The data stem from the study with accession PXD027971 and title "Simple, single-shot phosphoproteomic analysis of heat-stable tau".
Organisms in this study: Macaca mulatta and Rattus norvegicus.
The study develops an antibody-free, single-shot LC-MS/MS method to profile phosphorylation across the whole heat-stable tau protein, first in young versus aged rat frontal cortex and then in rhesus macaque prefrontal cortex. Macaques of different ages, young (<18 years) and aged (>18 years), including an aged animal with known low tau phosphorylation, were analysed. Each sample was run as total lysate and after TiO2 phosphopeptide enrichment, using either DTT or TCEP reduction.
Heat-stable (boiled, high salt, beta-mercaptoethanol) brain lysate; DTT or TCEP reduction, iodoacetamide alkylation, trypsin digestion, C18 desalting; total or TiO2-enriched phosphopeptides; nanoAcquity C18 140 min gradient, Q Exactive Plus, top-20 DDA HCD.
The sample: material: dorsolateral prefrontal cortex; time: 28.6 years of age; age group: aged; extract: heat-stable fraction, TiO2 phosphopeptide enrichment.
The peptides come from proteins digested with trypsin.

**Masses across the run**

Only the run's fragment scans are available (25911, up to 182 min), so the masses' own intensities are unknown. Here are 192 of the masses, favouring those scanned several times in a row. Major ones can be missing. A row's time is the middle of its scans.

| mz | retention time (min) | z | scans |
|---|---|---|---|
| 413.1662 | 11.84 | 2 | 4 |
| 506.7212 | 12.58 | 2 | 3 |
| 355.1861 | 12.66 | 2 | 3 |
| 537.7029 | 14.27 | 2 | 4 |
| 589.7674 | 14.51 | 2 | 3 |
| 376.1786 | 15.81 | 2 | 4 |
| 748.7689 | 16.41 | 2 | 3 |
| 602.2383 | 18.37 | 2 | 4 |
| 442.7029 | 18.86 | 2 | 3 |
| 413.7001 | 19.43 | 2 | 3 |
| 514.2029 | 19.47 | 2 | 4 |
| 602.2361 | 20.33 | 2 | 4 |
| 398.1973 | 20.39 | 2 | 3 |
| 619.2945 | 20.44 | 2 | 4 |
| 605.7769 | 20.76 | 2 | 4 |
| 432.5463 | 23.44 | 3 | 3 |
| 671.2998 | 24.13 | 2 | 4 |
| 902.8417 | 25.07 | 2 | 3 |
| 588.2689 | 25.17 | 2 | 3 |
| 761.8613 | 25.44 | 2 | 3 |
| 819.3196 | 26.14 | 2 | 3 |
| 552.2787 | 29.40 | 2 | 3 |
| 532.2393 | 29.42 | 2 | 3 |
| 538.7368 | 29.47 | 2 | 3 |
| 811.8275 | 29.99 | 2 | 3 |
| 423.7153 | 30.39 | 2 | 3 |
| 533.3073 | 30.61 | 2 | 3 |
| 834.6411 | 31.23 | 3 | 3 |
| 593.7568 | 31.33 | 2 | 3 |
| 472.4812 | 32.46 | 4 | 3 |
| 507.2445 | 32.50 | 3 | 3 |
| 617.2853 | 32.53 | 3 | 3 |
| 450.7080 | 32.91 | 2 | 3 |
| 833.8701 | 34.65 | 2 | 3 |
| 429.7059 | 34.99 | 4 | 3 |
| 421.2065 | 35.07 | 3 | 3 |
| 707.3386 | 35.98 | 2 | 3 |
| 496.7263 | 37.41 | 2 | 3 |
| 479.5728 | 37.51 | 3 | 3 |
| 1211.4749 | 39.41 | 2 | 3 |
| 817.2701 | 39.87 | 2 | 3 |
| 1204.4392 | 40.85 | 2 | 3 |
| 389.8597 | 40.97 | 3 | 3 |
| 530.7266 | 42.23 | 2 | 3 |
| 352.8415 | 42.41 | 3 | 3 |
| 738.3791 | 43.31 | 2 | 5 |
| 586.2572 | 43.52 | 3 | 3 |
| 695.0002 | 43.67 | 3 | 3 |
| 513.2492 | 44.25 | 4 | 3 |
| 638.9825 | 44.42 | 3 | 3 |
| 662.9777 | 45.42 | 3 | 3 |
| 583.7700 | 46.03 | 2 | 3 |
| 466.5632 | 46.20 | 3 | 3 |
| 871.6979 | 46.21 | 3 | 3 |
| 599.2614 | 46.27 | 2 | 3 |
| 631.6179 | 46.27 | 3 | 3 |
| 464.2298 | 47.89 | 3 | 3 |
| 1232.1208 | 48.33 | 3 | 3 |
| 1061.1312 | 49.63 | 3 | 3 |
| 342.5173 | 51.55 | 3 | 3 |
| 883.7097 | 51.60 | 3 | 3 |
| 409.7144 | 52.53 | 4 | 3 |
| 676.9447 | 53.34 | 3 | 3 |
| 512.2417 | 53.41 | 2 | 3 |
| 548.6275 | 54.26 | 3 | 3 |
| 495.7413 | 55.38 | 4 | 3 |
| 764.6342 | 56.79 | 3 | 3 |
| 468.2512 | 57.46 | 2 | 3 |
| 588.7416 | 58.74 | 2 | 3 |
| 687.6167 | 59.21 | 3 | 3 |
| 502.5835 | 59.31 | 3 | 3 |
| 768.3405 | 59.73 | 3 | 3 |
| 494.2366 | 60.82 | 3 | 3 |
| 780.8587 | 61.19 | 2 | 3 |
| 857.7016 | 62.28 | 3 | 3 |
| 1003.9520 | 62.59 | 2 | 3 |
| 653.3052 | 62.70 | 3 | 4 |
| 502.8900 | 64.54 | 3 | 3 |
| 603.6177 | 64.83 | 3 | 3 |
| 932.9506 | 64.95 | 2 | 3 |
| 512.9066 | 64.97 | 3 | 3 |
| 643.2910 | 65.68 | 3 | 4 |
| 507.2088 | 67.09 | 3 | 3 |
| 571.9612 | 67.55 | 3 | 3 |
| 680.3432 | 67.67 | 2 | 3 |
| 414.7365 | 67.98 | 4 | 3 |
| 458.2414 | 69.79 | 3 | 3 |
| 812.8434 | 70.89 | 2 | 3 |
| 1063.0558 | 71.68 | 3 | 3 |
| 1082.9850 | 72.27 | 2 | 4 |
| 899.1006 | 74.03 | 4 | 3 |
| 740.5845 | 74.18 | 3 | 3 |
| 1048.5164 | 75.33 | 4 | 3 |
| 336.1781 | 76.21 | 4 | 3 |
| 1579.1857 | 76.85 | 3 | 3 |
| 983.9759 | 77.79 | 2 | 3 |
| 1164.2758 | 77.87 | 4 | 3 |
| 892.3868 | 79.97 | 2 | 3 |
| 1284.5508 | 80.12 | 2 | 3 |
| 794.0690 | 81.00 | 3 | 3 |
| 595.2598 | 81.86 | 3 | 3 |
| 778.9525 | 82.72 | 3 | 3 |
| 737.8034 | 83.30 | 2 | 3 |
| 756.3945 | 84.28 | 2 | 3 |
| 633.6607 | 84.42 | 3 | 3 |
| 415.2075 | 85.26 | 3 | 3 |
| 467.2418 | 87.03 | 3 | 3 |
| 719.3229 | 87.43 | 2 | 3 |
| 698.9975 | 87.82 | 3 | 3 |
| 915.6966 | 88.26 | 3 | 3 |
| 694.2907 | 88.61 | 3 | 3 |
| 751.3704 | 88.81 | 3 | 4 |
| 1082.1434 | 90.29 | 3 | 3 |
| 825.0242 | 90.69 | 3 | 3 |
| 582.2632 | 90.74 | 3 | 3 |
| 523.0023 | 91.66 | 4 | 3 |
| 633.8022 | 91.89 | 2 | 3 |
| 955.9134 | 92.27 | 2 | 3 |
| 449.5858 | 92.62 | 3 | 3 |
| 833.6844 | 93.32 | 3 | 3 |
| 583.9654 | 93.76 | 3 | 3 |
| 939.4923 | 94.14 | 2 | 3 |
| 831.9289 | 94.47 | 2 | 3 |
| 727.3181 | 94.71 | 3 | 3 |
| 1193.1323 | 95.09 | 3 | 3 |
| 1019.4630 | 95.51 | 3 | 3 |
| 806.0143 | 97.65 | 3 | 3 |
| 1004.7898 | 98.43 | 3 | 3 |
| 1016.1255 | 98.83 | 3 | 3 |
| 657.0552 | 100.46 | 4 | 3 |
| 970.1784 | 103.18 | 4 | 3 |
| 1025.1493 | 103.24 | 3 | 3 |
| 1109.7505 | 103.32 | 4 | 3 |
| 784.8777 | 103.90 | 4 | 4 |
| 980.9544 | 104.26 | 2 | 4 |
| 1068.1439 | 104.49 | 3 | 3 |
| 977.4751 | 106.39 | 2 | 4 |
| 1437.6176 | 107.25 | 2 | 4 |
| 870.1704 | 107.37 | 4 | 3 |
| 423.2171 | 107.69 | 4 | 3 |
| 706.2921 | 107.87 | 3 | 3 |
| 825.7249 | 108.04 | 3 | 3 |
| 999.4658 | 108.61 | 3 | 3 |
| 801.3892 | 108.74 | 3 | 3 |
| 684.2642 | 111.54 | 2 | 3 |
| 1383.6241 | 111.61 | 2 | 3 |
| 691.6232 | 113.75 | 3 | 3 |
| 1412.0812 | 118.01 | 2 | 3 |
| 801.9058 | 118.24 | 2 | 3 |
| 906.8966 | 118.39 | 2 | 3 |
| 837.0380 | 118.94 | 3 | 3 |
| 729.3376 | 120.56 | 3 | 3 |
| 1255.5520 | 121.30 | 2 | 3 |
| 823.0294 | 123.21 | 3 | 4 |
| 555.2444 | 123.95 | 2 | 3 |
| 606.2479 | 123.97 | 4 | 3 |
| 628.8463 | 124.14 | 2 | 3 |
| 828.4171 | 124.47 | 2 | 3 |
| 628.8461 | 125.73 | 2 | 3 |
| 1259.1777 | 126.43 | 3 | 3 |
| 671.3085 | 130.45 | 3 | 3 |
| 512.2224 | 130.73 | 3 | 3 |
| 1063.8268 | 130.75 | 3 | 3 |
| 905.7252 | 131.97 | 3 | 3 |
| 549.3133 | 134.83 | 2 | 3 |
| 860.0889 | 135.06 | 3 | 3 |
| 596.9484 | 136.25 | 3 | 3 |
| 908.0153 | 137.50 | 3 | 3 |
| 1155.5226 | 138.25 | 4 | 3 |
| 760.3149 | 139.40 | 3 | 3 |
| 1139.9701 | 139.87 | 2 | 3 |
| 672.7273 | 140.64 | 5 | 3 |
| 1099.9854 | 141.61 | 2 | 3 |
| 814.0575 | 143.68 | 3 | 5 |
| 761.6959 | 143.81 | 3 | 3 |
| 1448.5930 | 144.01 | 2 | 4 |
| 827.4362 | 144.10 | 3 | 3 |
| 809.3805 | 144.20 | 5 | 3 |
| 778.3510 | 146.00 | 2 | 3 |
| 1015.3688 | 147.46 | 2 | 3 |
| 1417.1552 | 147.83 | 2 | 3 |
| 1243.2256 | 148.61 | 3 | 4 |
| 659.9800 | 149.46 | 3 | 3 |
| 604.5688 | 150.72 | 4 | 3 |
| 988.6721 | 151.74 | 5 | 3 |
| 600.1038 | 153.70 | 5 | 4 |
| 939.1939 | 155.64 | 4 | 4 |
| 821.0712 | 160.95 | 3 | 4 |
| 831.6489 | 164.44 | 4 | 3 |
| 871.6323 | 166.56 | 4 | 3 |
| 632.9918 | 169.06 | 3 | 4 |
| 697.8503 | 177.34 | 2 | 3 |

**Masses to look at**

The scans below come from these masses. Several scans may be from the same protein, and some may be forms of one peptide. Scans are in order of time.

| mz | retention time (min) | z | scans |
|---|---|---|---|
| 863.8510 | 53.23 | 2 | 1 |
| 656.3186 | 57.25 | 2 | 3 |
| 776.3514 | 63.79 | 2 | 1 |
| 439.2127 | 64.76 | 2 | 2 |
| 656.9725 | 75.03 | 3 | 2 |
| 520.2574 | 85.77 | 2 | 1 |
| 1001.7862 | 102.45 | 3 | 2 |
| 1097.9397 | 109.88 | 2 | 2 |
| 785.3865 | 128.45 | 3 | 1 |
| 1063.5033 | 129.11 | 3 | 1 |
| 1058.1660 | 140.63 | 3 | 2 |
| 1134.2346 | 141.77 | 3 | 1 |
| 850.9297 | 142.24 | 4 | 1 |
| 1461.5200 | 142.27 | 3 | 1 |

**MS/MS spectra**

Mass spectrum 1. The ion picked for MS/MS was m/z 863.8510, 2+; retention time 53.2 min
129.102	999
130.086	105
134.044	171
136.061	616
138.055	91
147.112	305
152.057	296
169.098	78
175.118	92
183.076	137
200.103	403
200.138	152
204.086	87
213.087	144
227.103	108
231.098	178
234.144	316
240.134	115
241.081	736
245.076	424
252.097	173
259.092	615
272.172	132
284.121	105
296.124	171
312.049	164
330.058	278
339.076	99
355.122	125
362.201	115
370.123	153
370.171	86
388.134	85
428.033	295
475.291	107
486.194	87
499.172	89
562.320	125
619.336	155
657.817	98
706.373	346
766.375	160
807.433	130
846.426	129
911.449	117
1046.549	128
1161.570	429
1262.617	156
Candidates:
* AQS(ph)TDS(ph)LGTSGSLQSK (80%)
* AQS(ph)TDSLGT(ph)SGSLQSK (15%)
Too few site-determining ions to place the modification firmly.
From: Rab GTPase-binding effector protein 1 (RABEP1, H9ESF8)
Assignments for the first candidate: 129.102: y1-H2O, 130.086: y1-NH3, 147.112: y1, 183.076: b2-NH3, 200.103: b2, 234.144: y2, 362.201: y3, 370.171: b4-H3PO4, 475.291: y4, 562.320: y5, 619.336: y6, 706.373: y7, 807.433: y8, 846.426: y9-H2O, 1046.549: y11-H3PO4, 1161.570: y12-H3PO4, 1262.617: y13-H3PO4

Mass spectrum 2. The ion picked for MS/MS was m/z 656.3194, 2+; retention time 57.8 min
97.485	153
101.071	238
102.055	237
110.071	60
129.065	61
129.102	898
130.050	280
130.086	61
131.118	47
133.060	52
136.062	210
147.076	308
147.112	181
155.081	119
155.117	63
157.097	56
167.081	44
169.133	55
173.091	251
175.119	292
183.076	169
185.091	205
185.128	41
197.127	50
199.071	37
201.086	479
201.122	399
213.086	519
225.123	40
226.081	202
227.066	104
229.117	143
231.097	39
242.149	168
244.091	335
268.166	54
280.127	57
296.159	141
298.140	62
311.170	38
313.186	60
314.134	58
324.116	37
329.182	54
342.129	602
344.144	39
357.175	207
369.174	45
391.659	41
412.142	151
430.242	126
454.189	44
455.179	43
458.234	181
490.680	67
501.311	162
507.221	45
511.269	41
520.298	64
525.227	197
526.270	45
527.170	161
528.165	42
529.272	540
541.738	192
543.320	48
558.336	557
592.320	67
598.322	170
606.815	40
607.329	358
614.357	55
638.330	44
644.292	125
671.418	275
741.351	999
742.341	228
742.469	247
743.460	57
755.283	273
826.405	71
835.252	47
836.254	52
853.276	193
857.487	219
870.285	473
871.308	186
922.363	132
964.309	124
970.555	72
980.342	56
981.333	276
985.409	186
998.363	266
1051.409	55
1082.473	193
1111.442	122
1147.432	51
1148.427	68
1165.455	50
Candidates:
* SSS(ph)LDALGPTRK (65%)
* S(ph)SSLDALGPTRK (25%)
* SS(ph)SLDALGPTRK (5%)
Too few site-determining ions to place the modification firmly.
From: Uncharacterized protein C1orf198 isoform 1 (C1orf198, H9F4N1)
Assignments for the first candidate: 129.102: y1-H2O, 130.086: y1-NH3, 147.076: a2, 147.112: y1, 244.091: b3-H3PO4, 357.175: b4-H3PO4, 501.311: y4, 520.298: y10-H3PO4++, 558.336: y5, 607.329: precursor-H3PO4++, 671.418: y6, 857.487: y8, 970.555: y9

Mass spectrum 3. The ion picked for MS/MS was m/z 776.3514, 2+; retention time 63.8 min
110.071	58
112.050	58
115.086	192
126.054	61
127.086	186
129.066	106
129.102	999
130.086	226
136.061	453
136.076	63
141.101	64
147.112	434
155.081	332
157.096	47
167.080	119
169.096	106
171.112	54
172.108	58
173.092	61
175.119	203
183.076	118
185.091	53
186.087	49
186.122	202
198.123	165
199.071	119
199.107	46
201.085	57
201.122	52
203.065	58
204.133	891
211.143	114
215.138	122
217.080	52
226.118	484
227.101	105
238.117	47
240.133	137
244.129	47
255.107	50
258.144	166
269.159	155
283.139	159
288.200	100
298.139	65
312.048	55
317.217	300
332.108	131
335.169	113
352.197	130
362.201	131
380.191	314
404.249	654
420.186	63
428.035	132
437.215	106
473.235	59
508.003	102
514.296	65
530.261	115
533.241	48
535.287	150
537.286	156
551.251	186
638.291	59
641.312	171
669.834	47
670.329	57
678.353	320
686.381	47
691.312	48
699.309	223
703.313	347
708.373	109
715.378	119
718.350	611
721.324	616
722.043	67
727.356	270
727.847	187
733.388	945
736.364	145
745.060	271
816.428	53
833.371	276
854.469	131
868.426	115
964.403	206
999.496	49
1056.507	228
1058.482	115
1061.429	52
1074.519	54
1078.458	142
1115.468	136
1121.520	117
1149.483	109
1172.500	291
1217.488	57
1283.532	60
Candidates:
* PGPQGGGST(ph)PTMSLGK (90%)
* PGPQGGGS(ph)TPTMSLGK (5%)
Too few site-determining ions to place the modification firmly.
From: CDC42 effector protein 1 (CDC42EP1, F7HFX4)
Assignments for the first candidate: 127.086: a2, 129.102: y1-H2O, 130.086: y1-NH3, 147.112: y1, 155.081: b2, 186.122: y2-H2O, 204.133: y2, 240.133: int SLG-H2O, 258.144: int SLG, 283.139: int GPQ, 317.217: y3, 352.197: a4, 380.191: b4, 404.249: y4, 420.186: b5-NH3, 437.215: b5, 530.261: int PTMSL, 533.241: b7-H2O, 535.287: y5, 551.251: b7, 638.291: b8, 699.309: y14++, 715.378: y7-H2O, 721.324: b9-H3PO4, 727.356: precursor-H3PO4++, 733.388: y7, 816.428: y8-H3PO4, 1074.519: y12-H3PO4, 1115.468: y11, 1172.500: y12, 1283.532: y13-NH3

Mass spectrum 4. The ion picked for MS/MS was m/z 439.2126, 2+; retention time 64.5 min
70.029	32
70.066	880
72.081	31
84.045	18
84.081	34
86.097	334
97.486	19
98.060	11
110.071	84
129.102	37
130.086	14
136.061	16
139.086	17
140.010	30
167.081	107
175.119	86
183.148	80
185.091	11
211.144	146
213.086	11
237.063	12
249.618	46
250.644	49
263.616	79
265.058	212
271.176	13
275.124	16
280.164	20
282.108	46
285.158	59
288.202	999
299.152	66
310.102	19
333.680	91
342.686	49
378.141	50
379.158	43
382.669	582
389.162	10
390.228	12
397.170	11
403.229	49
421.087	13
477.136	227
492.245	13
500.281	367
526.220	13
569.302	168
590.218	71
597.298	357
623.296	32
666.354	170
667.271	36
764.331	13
Candidates:
* LPS(ph)PDIR (99%)
From: Uncharacterized protein C1orf198 isoform 1 (C1orf198, H9F4N1)
Assignments: 70.066: immonium P, 86.097: immonium L/I, 175.119: y1, 183.148: a2, 185.091: int PD-CO, 211.144: b2, 213.086: int PD, 237.063: int PS(ph)-CO, 250.644: y4++, 265.058: int PS(ph), 271.176: y2-NH3, 280.164: b3-H3PO4, 285.158: y5-H3PO4++, 288.202: y2, 333.680: y6-H3PO4++, 378.141: b3, 382.669: y6++, 403.229: y3, 477.136: int PS(ph)PD, 492.245: b5-H3PO4, 500.281: y4, 569.302: y5-H3PO4, 590.218: b5, 666.354: y6-H3PO4, 764.331: y6

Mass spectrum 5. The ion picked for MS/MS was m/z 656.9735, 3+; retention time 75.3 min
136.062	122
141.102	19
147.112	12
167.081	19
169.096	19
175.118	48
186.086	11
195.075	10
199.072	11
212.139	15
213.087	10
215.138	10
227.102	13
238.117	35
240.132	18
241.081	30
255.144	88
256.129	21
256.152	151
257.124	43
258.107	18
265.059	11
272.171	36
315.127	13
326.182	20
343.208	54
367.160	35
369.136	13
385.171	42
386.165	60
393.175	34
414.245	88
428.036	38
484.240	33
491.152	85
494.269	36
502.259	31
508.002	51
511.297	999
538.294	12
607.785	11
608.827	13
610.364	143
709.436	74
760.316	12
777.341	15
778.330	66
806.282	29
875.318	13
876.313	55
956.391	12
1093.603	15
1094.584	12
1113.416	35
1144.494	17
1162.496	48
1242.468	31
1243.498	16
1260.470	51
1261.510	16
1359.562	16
Candidates:
* AGQEPS(ph)PEPGTEVVPAAPR (98%)
From: FLYWCH family member 2 (FLYWCH2, A0A5F8ALW1)
Assignments: 141.102: int PA-CO, 169.096: int PA, 175.118: y1, 186.086: int GQ, 227.102: int EP, 238.117: int PGT-H2O, 240.132: int PAA, 255.144: y2-NH3, 256.129: int PGT, 256.152: y5++, 257.124: b3, 258.107: int QE, 265.059: int PS(ph), 272.171: y2, 315.127: int GQE, 326.182: y3-NH3, 343.208: y3, 369.136: b4-NH3, 385.171: int EPGT, 386.165: b4, 414.245: y4, 484.240: int PGTEV, 491.152: int EPS(ph)P, 494.269: y5-NH3, 511.297: y5, 538.294: y11-H2O++, 610.364: y6, 709.436: y7, 778.330: b8-H3PO4, 876.313: b8, 1093.603: y11, 1113.416: b11-H2O, 1162.496: b12-H3PO4, 1242.468: b12-H2O, 1260.470: b12

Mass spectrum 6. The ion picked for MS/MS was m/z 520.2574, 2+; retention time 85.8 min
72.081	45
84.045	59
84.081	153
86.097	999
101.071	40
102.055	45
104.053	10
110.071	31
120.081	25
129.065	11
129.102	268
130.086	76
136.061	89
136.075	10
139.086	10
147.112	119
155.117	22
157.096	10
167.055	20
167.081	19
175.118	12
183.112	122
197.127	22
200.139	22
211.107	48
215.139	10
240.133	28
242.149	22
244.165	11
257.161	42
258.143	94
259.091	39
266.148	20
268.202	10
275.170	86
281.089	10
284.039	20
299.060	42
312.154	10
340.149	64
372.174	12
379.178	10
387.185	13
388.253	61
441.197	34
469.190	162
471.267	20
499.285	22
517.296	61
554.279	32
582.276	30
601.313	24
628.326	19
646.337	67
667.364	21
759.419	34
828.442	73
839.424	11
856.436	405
Candidates:
* IS(ph)LEELQK (65%)
* IS(ph)LEEQLK (5%)
These differ by one swap of neighbours.
Assignments for the first candidate: 84.045: immonium E-H2O, 84.081: immonium K-NH3, 86.097: immonium L/I, 101.071: immonium Q, 102.055: immonium E, 129.102: y1-H2O, 130.086: y1-NH3, 147.112: y1, 183.112: b2-H3PO4, 242.149: int LQ, 257.161: y2-H2O, 258.143: y2-NH3, 259.091: int EE, 275.170: y2, 281.089: b2, 372.174: int LEE, 388.253: y3, 471.267: precursor-H3PO4++, 499.285: y4-H2O, 517.296: y4, 554.279: b5-H3PO4, 628.326: y5-H2O, 646.337: y5, 667.364: b6-H3PO4, 759.419: y6, 828.442: y7-H3PO4

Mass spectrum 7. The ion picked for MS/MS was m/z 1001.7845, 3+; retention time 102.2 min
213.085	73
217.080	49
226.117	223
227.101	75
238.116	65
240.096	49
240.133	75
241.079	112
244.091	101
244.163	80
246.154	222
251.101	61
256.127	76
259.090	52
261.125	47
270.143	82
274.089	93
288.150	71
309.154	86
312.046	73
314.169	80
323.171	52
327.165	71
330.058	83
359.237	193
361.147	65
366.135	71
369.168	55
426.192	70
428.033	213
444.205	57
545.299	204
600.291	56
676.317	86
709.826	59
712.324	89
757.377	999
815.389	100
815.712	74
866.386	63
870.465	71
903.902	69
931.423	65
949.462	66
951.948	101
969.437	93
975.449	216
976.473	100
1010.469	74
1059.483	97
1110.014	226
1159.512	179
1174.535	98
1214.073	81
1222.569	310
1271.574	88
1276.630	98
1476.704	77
Candidates:
* LSSSSPGATVS(ph)PSSSDAEYDKLPDADLAR (85%)
* LSSSSPGAT(ph)VSPSSSDAEYDKLPDADLAR (5%)
Too few site-determining ions to place the modification firmly.
From: Nuclear receptor coactivator 7 (NCOA7, A0A5F8A6J1)
Assignments for the first candidate: 213.085: int PD, 226.117: int PGA, 246.154: y2, 270.143: b3-H2O, 288.150: b3, 327.165: int PGAT, 359.237: y3, 444.205: b5-H2O, 545.299: y5, 757.377: y7, 870.465: y8, 975.449: y18++, 1059.483: y20-H3PO4++, 1110.014: y21-H3PO4++, 1222.569: y24-H3PO4++, 1271.574: y24++, 1276.630: y11, 1476.704: y13

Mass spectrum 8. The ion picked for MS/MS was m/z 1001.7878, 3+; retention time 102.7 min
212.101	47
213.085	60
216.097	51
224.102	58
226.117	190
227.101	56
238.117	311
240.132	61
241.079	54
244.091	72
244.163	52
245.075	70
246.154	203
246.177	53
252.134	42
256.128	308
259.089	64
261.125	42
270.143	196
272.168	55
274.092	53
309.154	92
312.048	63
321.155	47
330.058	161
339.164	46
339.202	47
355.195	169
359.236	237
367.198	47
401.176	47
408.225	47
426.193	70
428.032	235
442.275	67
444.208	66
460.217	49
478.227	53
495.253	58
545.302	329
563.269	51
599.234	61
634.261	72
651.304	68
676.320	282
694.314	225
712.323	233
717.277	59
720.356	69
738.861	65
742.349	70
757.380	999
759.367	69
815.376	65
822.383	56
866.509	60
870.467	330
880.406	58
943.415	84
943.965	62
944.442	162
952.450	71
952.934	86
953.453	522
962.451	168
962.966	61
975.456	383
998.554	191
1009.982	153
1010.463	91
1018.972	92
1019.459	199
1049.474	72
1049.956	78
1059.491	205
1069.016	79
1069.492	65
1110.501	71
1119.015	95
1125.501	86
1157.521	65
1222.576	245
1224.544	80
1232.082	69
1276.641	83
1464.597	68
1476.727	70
Candidates:
* LSSSSPGATVS(ph)PSSSDAEYDKLPDADLAR (40%)
* LSSSS(ph)PGATVSPSSSDAEYDKLPDADLAR (25%)
* LSSSSPGAT(ph)VSPSSSDAEYDKLPDADLAR (10%)
* LSSS(ph)SPGATVSPSSSDAEYDKLPDADLAR (5%)
Too few site-determining ions to place the modification firmly.
From: Nuclear receptor coactivator 7 (NCOA7, A0A5F8A6J1), if the peptide is right
Assignments for the first candidate: 226.117: int PGA, 246.154: y2, 270.143: b3-H2O, 359.236: y3, 444.208: b5-H2O, 545.302: y5, 738.861: y13++, 757.380: y7, 870.467: y8, 975.456: y18++, 998.554: y9, 1049.956: y19-H2O++, 1059.491: y20-H3PO4++, 1222.576: y24-H3PO4++, 1276.641: y11, 1476.727: y13

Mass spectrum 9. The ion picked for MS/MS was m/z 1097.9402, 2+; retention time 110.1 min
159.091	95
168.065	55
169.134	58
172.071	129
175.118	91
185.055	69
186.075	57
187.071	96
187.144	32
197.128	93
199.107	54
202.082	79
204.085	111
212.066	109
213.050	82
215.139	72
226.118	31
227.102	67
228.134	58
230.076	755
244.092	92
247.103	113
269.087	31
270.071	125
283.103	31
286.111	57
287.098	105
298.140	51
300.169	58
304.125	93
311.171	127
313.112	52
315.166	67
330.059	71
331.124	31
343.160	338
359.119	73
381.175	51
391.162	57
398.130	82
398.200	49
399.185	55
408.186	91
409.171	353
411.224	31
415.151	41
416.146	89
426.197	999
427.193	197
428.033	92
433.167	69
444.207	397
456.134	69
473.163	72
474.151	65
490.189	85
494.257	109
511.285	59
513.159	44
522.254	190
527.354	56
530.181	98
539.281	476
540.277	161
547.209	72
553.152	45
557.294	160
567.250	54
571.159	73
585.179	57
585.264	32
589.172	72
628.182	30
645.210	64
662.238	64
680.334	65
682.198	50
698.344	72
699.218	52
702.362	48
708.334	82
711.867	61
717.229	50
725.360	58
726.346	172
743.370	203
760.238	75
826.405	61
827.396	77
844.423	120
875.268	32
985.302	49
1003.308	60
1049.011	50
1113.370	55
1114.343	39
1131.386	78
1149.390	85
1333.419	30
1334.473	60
Candidates:
* DNLTLWTSDQQDDDGGEGNN picked at isotope +1 (65%)
* DNLTLWTSDQQ(deam)DDDGGEGNN (15%)
* DNLTLWTSDQ(deam)QDDDGGEGNN (10%)
From: 14-3-3 protein gamma (Ywhag, P61983, Rattus norvegicus)
Assignments for the first candidate: 159.091: immonium W, 172.071: int GN, 187.071: int GE, 187.144: int LT-CO, 197.128: int LT-H2O, 202.082: a2, 212.066: b2-H2O, 213.050: b2-NH3, 215.139: int LT, 228.134: int NL, 230.076: b2, 244.092: int DQ, 247.103: y2, 287.098: y3-NH3, 300.169: int LW, 304.125: y3, 313.112: int SDQ-H2O, 315.166: a3, 331.124: int SDQ, 343.160: b3, 359.119: int QDD, 415.151: y4-H2O, 426.197: b4-H2O, 433.167: y4, 444.207: b4, 473.163: y5-NH3, 490.189: y5, 530.181: y6-NH3, 539.281: b5-H2O, 547.209: y6, 557.294: b5, 645.210: y7-NH3, 662.238: y7, 725.360: b6-H2O, 726.346: b6-NH3, 743.370: b6, 760.238: y8-NH3, 826.405: b7-H2O, 827.396: b7-NH3, 844.423: b7, 875.268: y9-NH3, 1131.386: y11-NH3

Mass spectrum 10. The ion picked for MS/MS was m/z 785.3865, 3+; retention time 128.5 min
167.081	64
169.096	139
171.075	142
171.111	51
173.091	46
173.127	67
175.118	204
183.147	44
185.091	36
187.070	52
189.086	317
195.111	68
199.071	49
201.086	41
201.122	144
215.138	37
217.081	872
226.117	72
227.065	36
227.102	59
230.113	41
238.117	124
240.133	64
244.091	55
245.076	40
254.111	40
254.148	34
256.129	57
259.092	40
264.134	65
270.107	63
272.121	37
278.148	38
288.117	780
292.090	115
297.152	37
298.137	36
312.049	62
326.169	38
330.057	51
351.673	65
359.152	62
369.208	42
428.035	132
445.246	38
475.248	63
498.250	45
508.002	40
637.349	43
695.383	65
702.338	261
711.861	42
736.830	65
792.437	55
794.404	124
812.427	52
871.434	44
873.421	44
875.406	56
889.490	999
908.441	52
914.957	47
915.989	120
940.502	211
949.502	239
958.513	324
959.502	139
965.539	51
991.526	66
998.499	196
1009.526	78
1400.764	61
Candidates:
* SEAAPASLEGGSLKS(ph)PPPFLYR (85%)
From: Protein phosphatase Slingshot homolog 1 (SSH1, F6UVG3)
Assignments: 169.096: int AP, 173.091: int EA-CO, 173.127: int SL-CO, 175.118: y1, 187.070: int EG, 189.086: a2, 195.111: int PP, 199.071: b2-H2O, 201.086: int EA, 201.122: int SL, 217.081: b2, 238.117: int PAS-H2O, 240.133: int AAP, 244.091: int EGG, 254.111: int EAA-H2O, 256.129: int PAS, 270.107: b3-H2O, 272.121: int EAA, 288.117: b3, 359.152: b4, 369.208: int PASL, 445.246: y7++, 498.250: int PASLE, 695.383: y5, 792.437: y6, 889.490: y7, 949.502: y18-H3PO4++, 958.513: y8-H3PO4, 998.499: y18++, 1400.764: y13-H3PO4

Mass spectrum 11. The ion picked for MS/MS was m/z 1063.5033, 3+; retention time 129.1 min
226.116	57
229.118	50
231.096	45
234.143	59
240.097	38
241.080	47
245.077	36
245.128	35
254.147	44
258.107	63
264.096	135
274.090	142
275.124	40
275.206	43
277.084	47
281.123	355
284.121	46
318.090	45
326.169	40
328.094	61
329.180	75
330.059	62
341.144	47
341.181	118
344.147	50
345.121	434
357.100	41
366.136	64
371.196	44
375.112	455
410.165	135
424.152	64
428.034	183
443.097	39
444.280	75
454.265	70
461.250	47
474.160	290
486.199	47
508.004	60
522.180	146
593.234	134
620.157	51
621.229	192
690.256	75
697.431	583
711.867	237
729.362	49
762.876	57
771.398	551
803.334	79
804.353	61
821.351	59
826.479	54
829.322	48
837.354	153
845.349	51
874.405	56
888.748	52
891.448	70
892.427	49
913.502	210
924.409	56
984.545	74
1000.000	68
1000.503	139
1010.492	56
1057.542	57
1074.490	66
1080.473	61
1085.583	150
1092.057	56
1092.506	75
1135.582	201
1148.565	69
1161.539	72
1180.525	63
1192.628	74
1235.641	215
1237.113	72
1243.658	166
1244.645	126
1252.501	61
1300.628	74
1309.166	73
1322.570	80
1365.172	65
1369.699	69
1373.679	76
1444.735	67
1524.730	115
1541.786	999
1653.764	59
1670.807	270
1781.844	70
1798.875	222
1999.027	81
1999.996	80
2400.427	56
Candidates:
* S(ph)QM(ox)EFSISALSIQEPSNGTTASEPRPLSK (99%)
From: Uncharacterized protein C1orf198 isoform 1 (C1orf198, H9F4N1)
Assignments: 234.143: y2, 240.097: int QE-H2O, 258.107: int QE, 277.084: int M(ox)E, 329.180: int SIQ, 345.121: b3-H3PO4, 424.152: int M(ox)EF, 443.097: b3, 444.280: y4, 474.160: b4-H3PO4, 621.229: b5-H3PO4, 697.431: y6, 762.876: y15-NH3++, 771.398: y15++, 821.351: b7-H3PO4, 826.479: y7, 891.448: y17-NH3++, 913.502: y8, 984.545: y9, 1000.000: y19++, 1000.503: y19++ isotope, 1085.583: y10, 1092.057: y21++, 1092.506: b10-H3PO4, 1135.582: y22++, 1235.641: y24++, 1243.658: y12, 1309.166: y25++, 1365.172: y26-NH3++, 1373.679: y26++, 1444.735: y14, 1524.730: y15-NH3, 1541.786: y15, 1670.807: y16, 1781.844: y17-NH3, 1798.875: y17, 1999.027: y19

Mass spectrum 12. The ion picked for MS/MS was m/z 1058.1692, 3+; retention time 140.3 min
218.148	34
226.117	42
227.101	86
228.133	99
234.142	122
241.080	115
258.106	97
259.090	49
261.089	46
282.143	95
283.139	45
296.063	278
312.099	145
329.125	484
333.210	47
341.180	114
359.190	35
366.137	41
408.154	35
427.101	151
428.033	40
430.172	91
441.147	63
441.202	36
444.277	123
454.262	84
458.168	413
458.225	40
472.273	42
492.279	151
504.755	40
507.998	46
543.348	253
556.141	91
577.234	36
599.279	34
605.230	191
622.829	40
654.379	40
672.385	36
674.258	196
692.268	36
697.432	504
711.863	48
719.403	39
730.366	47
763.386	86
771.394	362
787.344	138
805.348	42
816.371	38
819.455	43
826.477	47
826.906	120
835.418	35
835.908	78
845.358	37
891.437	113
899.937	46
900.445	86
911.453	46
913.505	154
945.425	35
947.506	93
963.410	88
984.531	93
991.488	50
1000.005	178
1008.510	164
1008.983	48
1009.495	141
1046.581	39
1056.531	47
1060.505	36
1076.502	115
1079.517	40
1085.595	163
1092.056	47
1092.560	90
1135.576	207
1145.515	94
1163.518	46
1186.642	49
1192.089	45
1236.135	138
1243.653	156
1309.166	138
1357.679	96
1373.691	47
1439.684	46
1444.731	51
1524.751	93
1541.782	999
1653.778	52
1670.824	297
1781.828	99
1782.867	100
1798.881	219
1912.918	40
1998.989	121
Relative to scan 11, the neutral mass is about 16.00 Da lighter. Shared peaks include that scan's y16, y17, y19, y19++, y21++, y22++, y25++ and y26++. Moved by the same mass: that scan's b3 to 427.101.
Candidates:
* S(ph)QMEFSISALSIQEPSNGTTASEPRPLSK (99%)
From: Uncharacterized protein C1orf198 isoform 1 (C1orf198, H9F4N1)
Assignments: 227.101: int EP, 234.142: y2, 258.106: int QE, 261.089: int ME, 296.063: b2, 329.125: b3-H3PO4, 359.190: int SISA, 408.154: int MEF, 427.101: b3, 444.277: y4, 458.168: b4-H3PO4, 458.225: int SIQE, 556.141: b4, 605.230: b5-H3PO4, 692.268: b6-H3PO4, 697.432: y6, 771.394: y15++, 805.348: b7-H3PO4, 826.477: y7, 826.906: y16-H2O++, 835.908: y16++, 891.437: y17-NH3++, 899.937: y17++, 900.445: y17++ isotope, 913.505: y8, 963.410: b9-H3PO4, 984.531: y9, 991.488: y19-NH3++, 1000.005: y19++, 1056.531: y20++, 1076.502: b10-H3PO4, 1085.595: y10, 1092.056: y21++, 1092.560: y21++ isotope, 1135.576: y22++, 1163.518: b11-H3PO4, 1186.642: y11, 1243.653: y12, 1309.166: y25++, 1357.679: y13, 1373.691: y26++, 1444.731: y14, 1524.751: y15-NH3, 1541.782: y15, 1653.778: y16-NH3, 1670.824: y16, 1781.828: y17-NH3, 1798.881: y17, 1998.989: y19

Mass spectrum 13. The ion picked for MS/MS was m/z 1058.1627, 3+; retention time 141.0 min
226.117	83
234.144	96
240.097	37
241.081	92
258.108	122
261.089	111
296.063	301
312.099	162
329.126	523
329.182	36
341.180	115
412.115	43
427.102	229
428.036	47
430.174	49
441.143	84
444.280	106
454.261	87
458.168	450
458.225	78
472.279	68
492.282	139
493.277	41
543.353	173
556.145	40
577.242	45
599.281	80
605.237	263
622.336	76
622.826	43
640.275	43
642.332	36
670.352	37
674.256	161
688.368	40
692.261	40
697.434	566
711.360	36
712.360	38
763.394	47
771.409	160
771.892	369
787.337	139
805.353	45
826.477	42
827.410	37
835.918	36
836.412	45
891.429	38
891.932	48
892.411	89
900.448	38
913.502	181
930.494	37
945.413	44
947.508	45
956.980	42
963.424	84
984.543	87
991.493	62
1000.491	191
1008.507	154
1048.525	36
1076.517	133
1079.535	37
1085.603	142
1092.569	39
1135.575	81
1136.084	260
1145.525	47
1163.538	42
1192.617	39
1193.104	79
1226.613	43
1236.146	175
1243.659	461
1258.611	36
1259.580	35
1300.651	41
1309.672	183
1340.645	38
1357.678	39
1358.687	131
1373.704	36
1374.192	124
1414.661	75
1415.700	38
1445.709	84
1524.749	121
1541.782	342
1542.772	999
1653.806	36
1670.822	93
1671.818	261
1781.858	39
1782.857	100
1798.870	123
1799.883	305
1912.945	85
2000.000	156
Same precursor as scan 12. The peaks in common include scan 12's y10, y12, y15, y16, y16++, y17, y22++ and y26++.
Candidates:
* S(ph)QMEFSISALSIQEPSNGTTASEPRPLSK (99%)
From: Uncharacterized protein C1orf198 isoform 1 (C1orf198, H9F4N1)
Assignments: 234.144: y2, 240.097: int QE-H2O, 258.108: int QE, 261.089: int ME, 296.063: b2, 329.126: b3-H3PO4, 329.182: int SIQ, 427.102: b3, 444.280: y4, 458.168: b4-H3PO4, 458.225: int SIQE, 556.145: b4, 605.237: b5-H3PO4, 622.336: y12++, 670.352: y13-H2O++, 692.261: b6-H3PO4, 697.434: y6, 805.353: b7-H3PO4, 826.477: y7, 827.410: y16-NH3++, 835.918: y16++, 891.429: y17-NH3++, 891.932: y17-NH3++ isotope, 913.502: y8, 963.424: b9-H3PO4, 984.543: y9, 991.493: y19-NH3++, 1076.517: b10-H3PO4, 1085.603: y10, 1135.575: y22++, 1163.538: b11-H3PO4, 1243.659: y12, 1300.651: y25-NH3++, 1373.704: y26++, 1524.749: y15-NH3, 1541.782: y15, 1653.806: y16-NH3, 1670.822: y16, 1781.858: y17-NH3, 1798.870: y17

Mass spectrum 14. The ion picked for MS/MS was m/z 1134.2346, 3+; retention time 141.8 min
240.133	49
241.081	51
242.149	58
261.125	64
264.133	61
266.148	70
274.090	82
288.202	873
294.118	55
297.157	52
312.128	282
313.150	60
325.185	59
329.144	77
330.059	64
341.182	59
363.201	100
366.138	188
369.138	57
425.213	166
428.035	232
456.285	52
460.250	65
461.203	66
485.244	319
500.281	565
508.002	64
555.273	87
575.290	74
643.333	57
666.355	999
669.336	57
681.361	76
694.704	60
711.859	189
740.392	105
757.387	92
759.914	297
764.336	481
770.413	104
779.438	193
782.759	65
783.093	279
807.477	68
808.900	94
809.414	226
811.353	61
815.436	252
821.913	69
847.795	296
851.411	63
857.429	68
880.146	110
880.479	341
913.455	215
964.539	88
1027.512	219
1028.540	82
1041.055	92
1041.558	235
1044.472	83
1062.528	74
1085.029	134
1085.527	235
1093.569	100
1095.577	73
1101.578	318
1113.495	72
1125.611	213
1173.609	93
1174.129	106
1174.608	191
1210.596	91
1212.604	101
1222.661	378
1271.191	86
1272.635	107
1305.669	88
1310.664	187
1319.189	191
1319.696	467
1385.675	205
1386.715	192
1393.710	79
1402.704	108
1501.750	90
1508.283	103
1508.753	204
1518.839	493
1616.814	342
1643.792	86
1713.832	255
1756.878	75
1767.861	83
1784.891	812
Against scan 4, the neutral mass is about 2523.27 Da heavier. Shared peaks include that scan's y2, y4 and y6.
Candidates:
* ERAQPVQAFGSTLQEAAPSQLEGKLPS(ph)PDIR (98%)
From: Uncharacterized protein C1orf198 isoform 1 (C1orf198, H9F4N1)
Assignments: 240.133: int AAP, 242.149: int LQ, 288.202: y2, 297.157: int AQP, 313.150: int PSQ, 325.185: int QPV, 329.144: int QEA, 341.182: b6++, 485.244: b4, 500.281: y4, 555.273: int PSQLE, 666.355: y6-H3PO4, 681.361: b6, 757.387: b14++, 759.914: y14-H3PO4++, 764.336: y6, 779.438: y7-H3PO4, 808.900: y14++, 809.414: b7, 821.913: b15++, 857.429: b16++, 880.479: b8, 964.539: y9-H3PO4, 1027.512: b9, 1062.528: y9, 1101.578: precursor-H3PO4+++, 1272.635: b12, 1310.664: b25-NH3++, 1319.189: b25++, 1319.696: b25++ isotope, 1501.750: y13-H2O, 1508.283: b29-H3PO4++, 1518.839: y14-H3PO4, 1616.814: y14, 1713.832: b16, 1767.861: b17-NH3, 1784.891: b17

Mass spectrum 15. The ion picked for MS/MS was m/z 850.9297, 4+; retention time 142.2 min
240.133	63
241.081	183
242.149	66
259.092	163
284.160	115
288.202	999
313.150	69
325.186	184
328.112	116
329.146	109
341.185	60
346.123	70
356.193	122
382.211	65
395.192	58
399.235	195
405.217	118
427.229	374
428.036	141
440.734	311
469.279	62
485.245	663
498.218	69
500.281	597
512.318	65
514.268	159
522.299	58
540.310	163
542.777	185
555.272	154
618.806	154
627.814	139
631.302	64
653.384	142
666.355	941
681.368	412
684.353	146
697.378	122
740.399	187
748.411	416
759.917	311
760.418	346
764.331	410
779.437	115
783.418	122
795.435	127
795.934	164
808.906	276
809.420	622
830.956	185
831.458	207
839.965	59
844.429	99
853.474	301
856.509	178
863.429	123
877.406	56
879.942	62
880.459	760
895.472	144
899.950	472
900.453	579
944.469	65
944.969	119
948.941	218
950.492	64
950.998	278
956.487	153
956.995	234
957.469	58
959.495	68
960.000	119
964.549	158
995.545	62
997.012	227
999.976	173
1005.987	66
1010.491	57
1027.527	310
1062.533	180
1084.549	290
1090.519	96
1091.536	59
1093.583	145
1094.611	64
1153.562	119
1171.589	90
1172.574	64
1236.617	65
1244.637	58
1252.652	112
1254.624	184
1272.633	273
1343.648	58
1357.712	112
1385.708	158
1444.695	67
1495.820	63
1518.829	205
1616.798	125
The same neutral mass as scan 14, at another charge and at about the same time. The peaks in common include that scan's b9, b12, y2, y4, y6, y9, y14 and y14++.
Candidates:
* ERAQPVQAFGSTLQEAAPSQLEGKLPS(ph)PDIR (95%)
From: Uncharacterized protein C1orf198 isoform 1 (C1orf198, H9F4N1)
Assignments: 240.133: int AAP, 242.149: int LQ, 288.202: y2, 313.150: int PSQ, 325.186: int QPV, 329.146: int QEA, 341.185: b6++, 405.217: b7++, 440.734: b8++, 485.245: b4, 500.281: y4, 514.268: b9++, 542.777: b10++, 555.272: int PSQLE, 627.814: b12-H2O++, 666.355: y6-H3PO4, 681.368: b6, 684.353: b13-H2O++, 759.917: y14-H3PO4++, 760.418: y14-H3PO4++ isotope, 764.331: y6, 779.437: y7-H3PO4, 795.435: y15-H3PO4++, 795.934: y15-H3PO4++ isotope, 808.906: y14++, 809.420: b7, 830.956: y16-H3PO4++, 831.458: y16-H3PO4++ isotope, 844.429: y15++, 863.429: b8-NH3, 877.406: y7, 879.942: y16++, 880.459: b8, 895.472: y17-H3PO4++, 944.469: y17++, 944.969: y17++ isotope, 959.495: y18-H3PO4++, 960.000: y18-H3PO4++ isotope, 964.549: y9-H3PO4, 999.976: y18-NH3++, 1010.491: b9-NH3, 1027.527: b9, 1062.533: y9, 1084.549: b10, 1093.583: y10-H3PO4, 1153.562: b11-H2O, 1171.589: b11, 1244.637: a12, 1254.624: b12-H2O, 1272.633: b12, 1357.712: a13, 1385.708: b13, 1518.829: y14-H3PO4, 1616.798: y14

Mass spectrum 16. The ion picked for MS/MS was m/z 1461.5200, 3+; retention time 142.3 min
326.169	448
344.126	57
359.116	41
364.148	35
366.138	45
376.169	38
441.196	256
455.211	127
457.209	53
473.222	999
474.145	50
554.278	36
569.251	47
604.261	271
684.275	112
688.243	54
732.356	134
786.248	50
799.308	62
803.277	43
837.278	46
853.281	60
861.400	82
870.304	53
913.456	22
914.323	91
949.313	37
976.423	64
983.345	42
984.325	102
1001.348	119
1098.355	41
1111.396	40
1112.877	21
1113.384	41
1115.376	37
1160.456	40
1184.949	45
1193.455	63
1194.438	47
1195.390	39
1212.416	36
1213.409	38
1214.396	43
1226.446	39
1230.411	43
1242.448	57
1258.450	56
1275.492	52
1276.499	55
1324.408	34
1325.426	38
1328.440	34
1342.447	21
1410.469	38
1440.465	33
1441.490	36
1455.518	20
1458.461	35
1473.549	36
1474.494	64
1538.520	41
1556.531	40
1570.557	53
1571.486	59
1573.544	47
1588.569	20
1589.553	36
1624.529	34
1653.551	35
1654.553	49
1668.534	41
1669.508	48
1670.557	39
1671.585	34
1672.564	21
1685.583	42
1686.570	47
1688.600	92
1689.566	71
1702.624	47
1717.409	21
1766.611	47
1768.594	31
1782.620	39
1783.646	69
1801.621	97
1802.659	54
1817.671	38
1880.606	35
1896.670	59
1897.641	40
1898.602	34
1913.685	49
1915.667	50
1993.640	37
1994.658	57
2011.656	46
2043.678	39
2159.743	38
Candidates:
* FSEMM(ox)NNMGGDEDVDLPEVDGADDDS(ph)QDS(ph)DDEKMPDLE (50%)
* FSEM(ox)MNNMGGDEDVDLPEVDGADDDS(ph)QDS(ph)DDEKMPDLE (45%)
Too few site-determining ions to place the modification firmly.
From: Prostaglandin E synthase 3 (PTGES3, A0A1D5QBR2)
Assignments for the first candidate: 326.169: int DLP, 344.126: int MPD, 359.116: int GGDE, 364.148: b3, 376.169: y3, 441.196: int PEVD, 455.211: y4-H2O, 457.209: int MPDL, 473.222: y4, 569.251: int PEVDGA, 604.261: y5, 732.356: y6, 853.281: b7-NH3, 861.400: y7, 870.304: b7, 976.423: y8, 983.345: b8-H2O, 984.325: b8-NH3, 1001.348: b8, 1098.355: b10-NH3, 1115.376: b10, 1160.456: y10-H3PO4, 1212.416: b11-H2O, 1213.409: b11-NH3, 1230.411: b11, 1242.448: y22-H3PO4++, 1258.450: y10, 1275.492: y11-H3PO4, 1276.499: y11-H3PO4 isotope, 1342.447: b12-NH3, 1455.518: precursor-H2O+++, 1474.494: b13, 1556.531: b14-NH3, 1570.557: y13-H3PO4, 1573.544: b14, 1654.553: y29-NH3++, 1668.534: y13, 1670.557: b15-H2O, 1685.583: y14-H3PO4, 1688.600: b15, 1783.646: b16-H2O, 1898.602: y15, 2043.678: y18-H3PO4

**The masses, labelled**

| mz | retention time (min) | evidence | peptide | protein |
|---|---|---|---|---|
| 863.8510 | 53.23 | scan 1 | AQS(ph)TDS(ph)LGTSGSLQSK (site uncertain) | RABEP1 |
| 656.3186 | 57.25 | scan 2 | SSS(ph)LDALGPTRK (site uncertain) | C1orf198 |
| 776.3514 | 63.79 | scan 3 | PGPQGGGST(ph)PTMSLGK (site uncertain) | CDC42EP1 |
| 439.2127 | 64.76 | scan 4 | LPS(ph)PDIR | C1orf198 |
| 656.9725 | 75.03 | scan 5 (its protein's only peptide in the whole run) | AGQEPS(ph)PEPGTEVVPAAPR | FLYWCH2 (rests on one peptide) |
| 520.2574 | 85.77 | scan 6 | IS(ph)LEELQK (uncertain) | - |
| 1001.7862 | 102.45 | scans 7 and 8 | LSSSSPGATVS(ph)PSSSDAEYDKLPDADLAR (site uncertain) | NCOA7 |
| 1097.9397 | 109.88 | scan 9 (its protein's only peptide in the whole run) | DNLTLWTSDQQDDDGGEGNN picked at isotope +1 (modification uncertain) | Ywhag (rests on one peptide) |
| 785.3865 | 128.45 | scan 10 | SEAAPASLEGGSLKS(ph)PPPFLYR | SSH1 |
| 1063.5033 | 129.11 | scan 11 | S(ph)QM(ox)EFSISALSIQEPSNGTTASEPRPLSK | C1orf198 |
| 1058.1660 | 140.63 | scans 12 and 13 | S(ph)QMEFSISALSIQEPSNGTTASEPRPLSK | C1orf198 |
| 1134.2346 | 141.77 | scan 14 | ERAQPVQAFGSTLQEAAPSQLEGKLPS(ph)PDIR | C1orf198 |
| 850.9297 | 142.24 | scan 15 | ERAQPVQAFGSTLQEAAPSQLEGKLPS(ph)PDIR | C1orf198 |
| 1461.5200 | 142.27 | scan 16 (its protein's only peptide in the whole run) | FSEMM(ox)NNMGGDEDVDLPEVDGADDDS(ph)QDS(ph)DDEKMPDLE (site uncertain) | PTGES3 (rests on one peptide) |

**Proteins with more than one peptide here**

- Scans 2, 4, 11, 12, 13, 14 and 15: 4 peptides of Uncharacterized protein C1orf198 isoform 1 (C1orf198, H9F4N1). These scans cover residues 118-146, 162-173 and 252-282 of its 316 residues.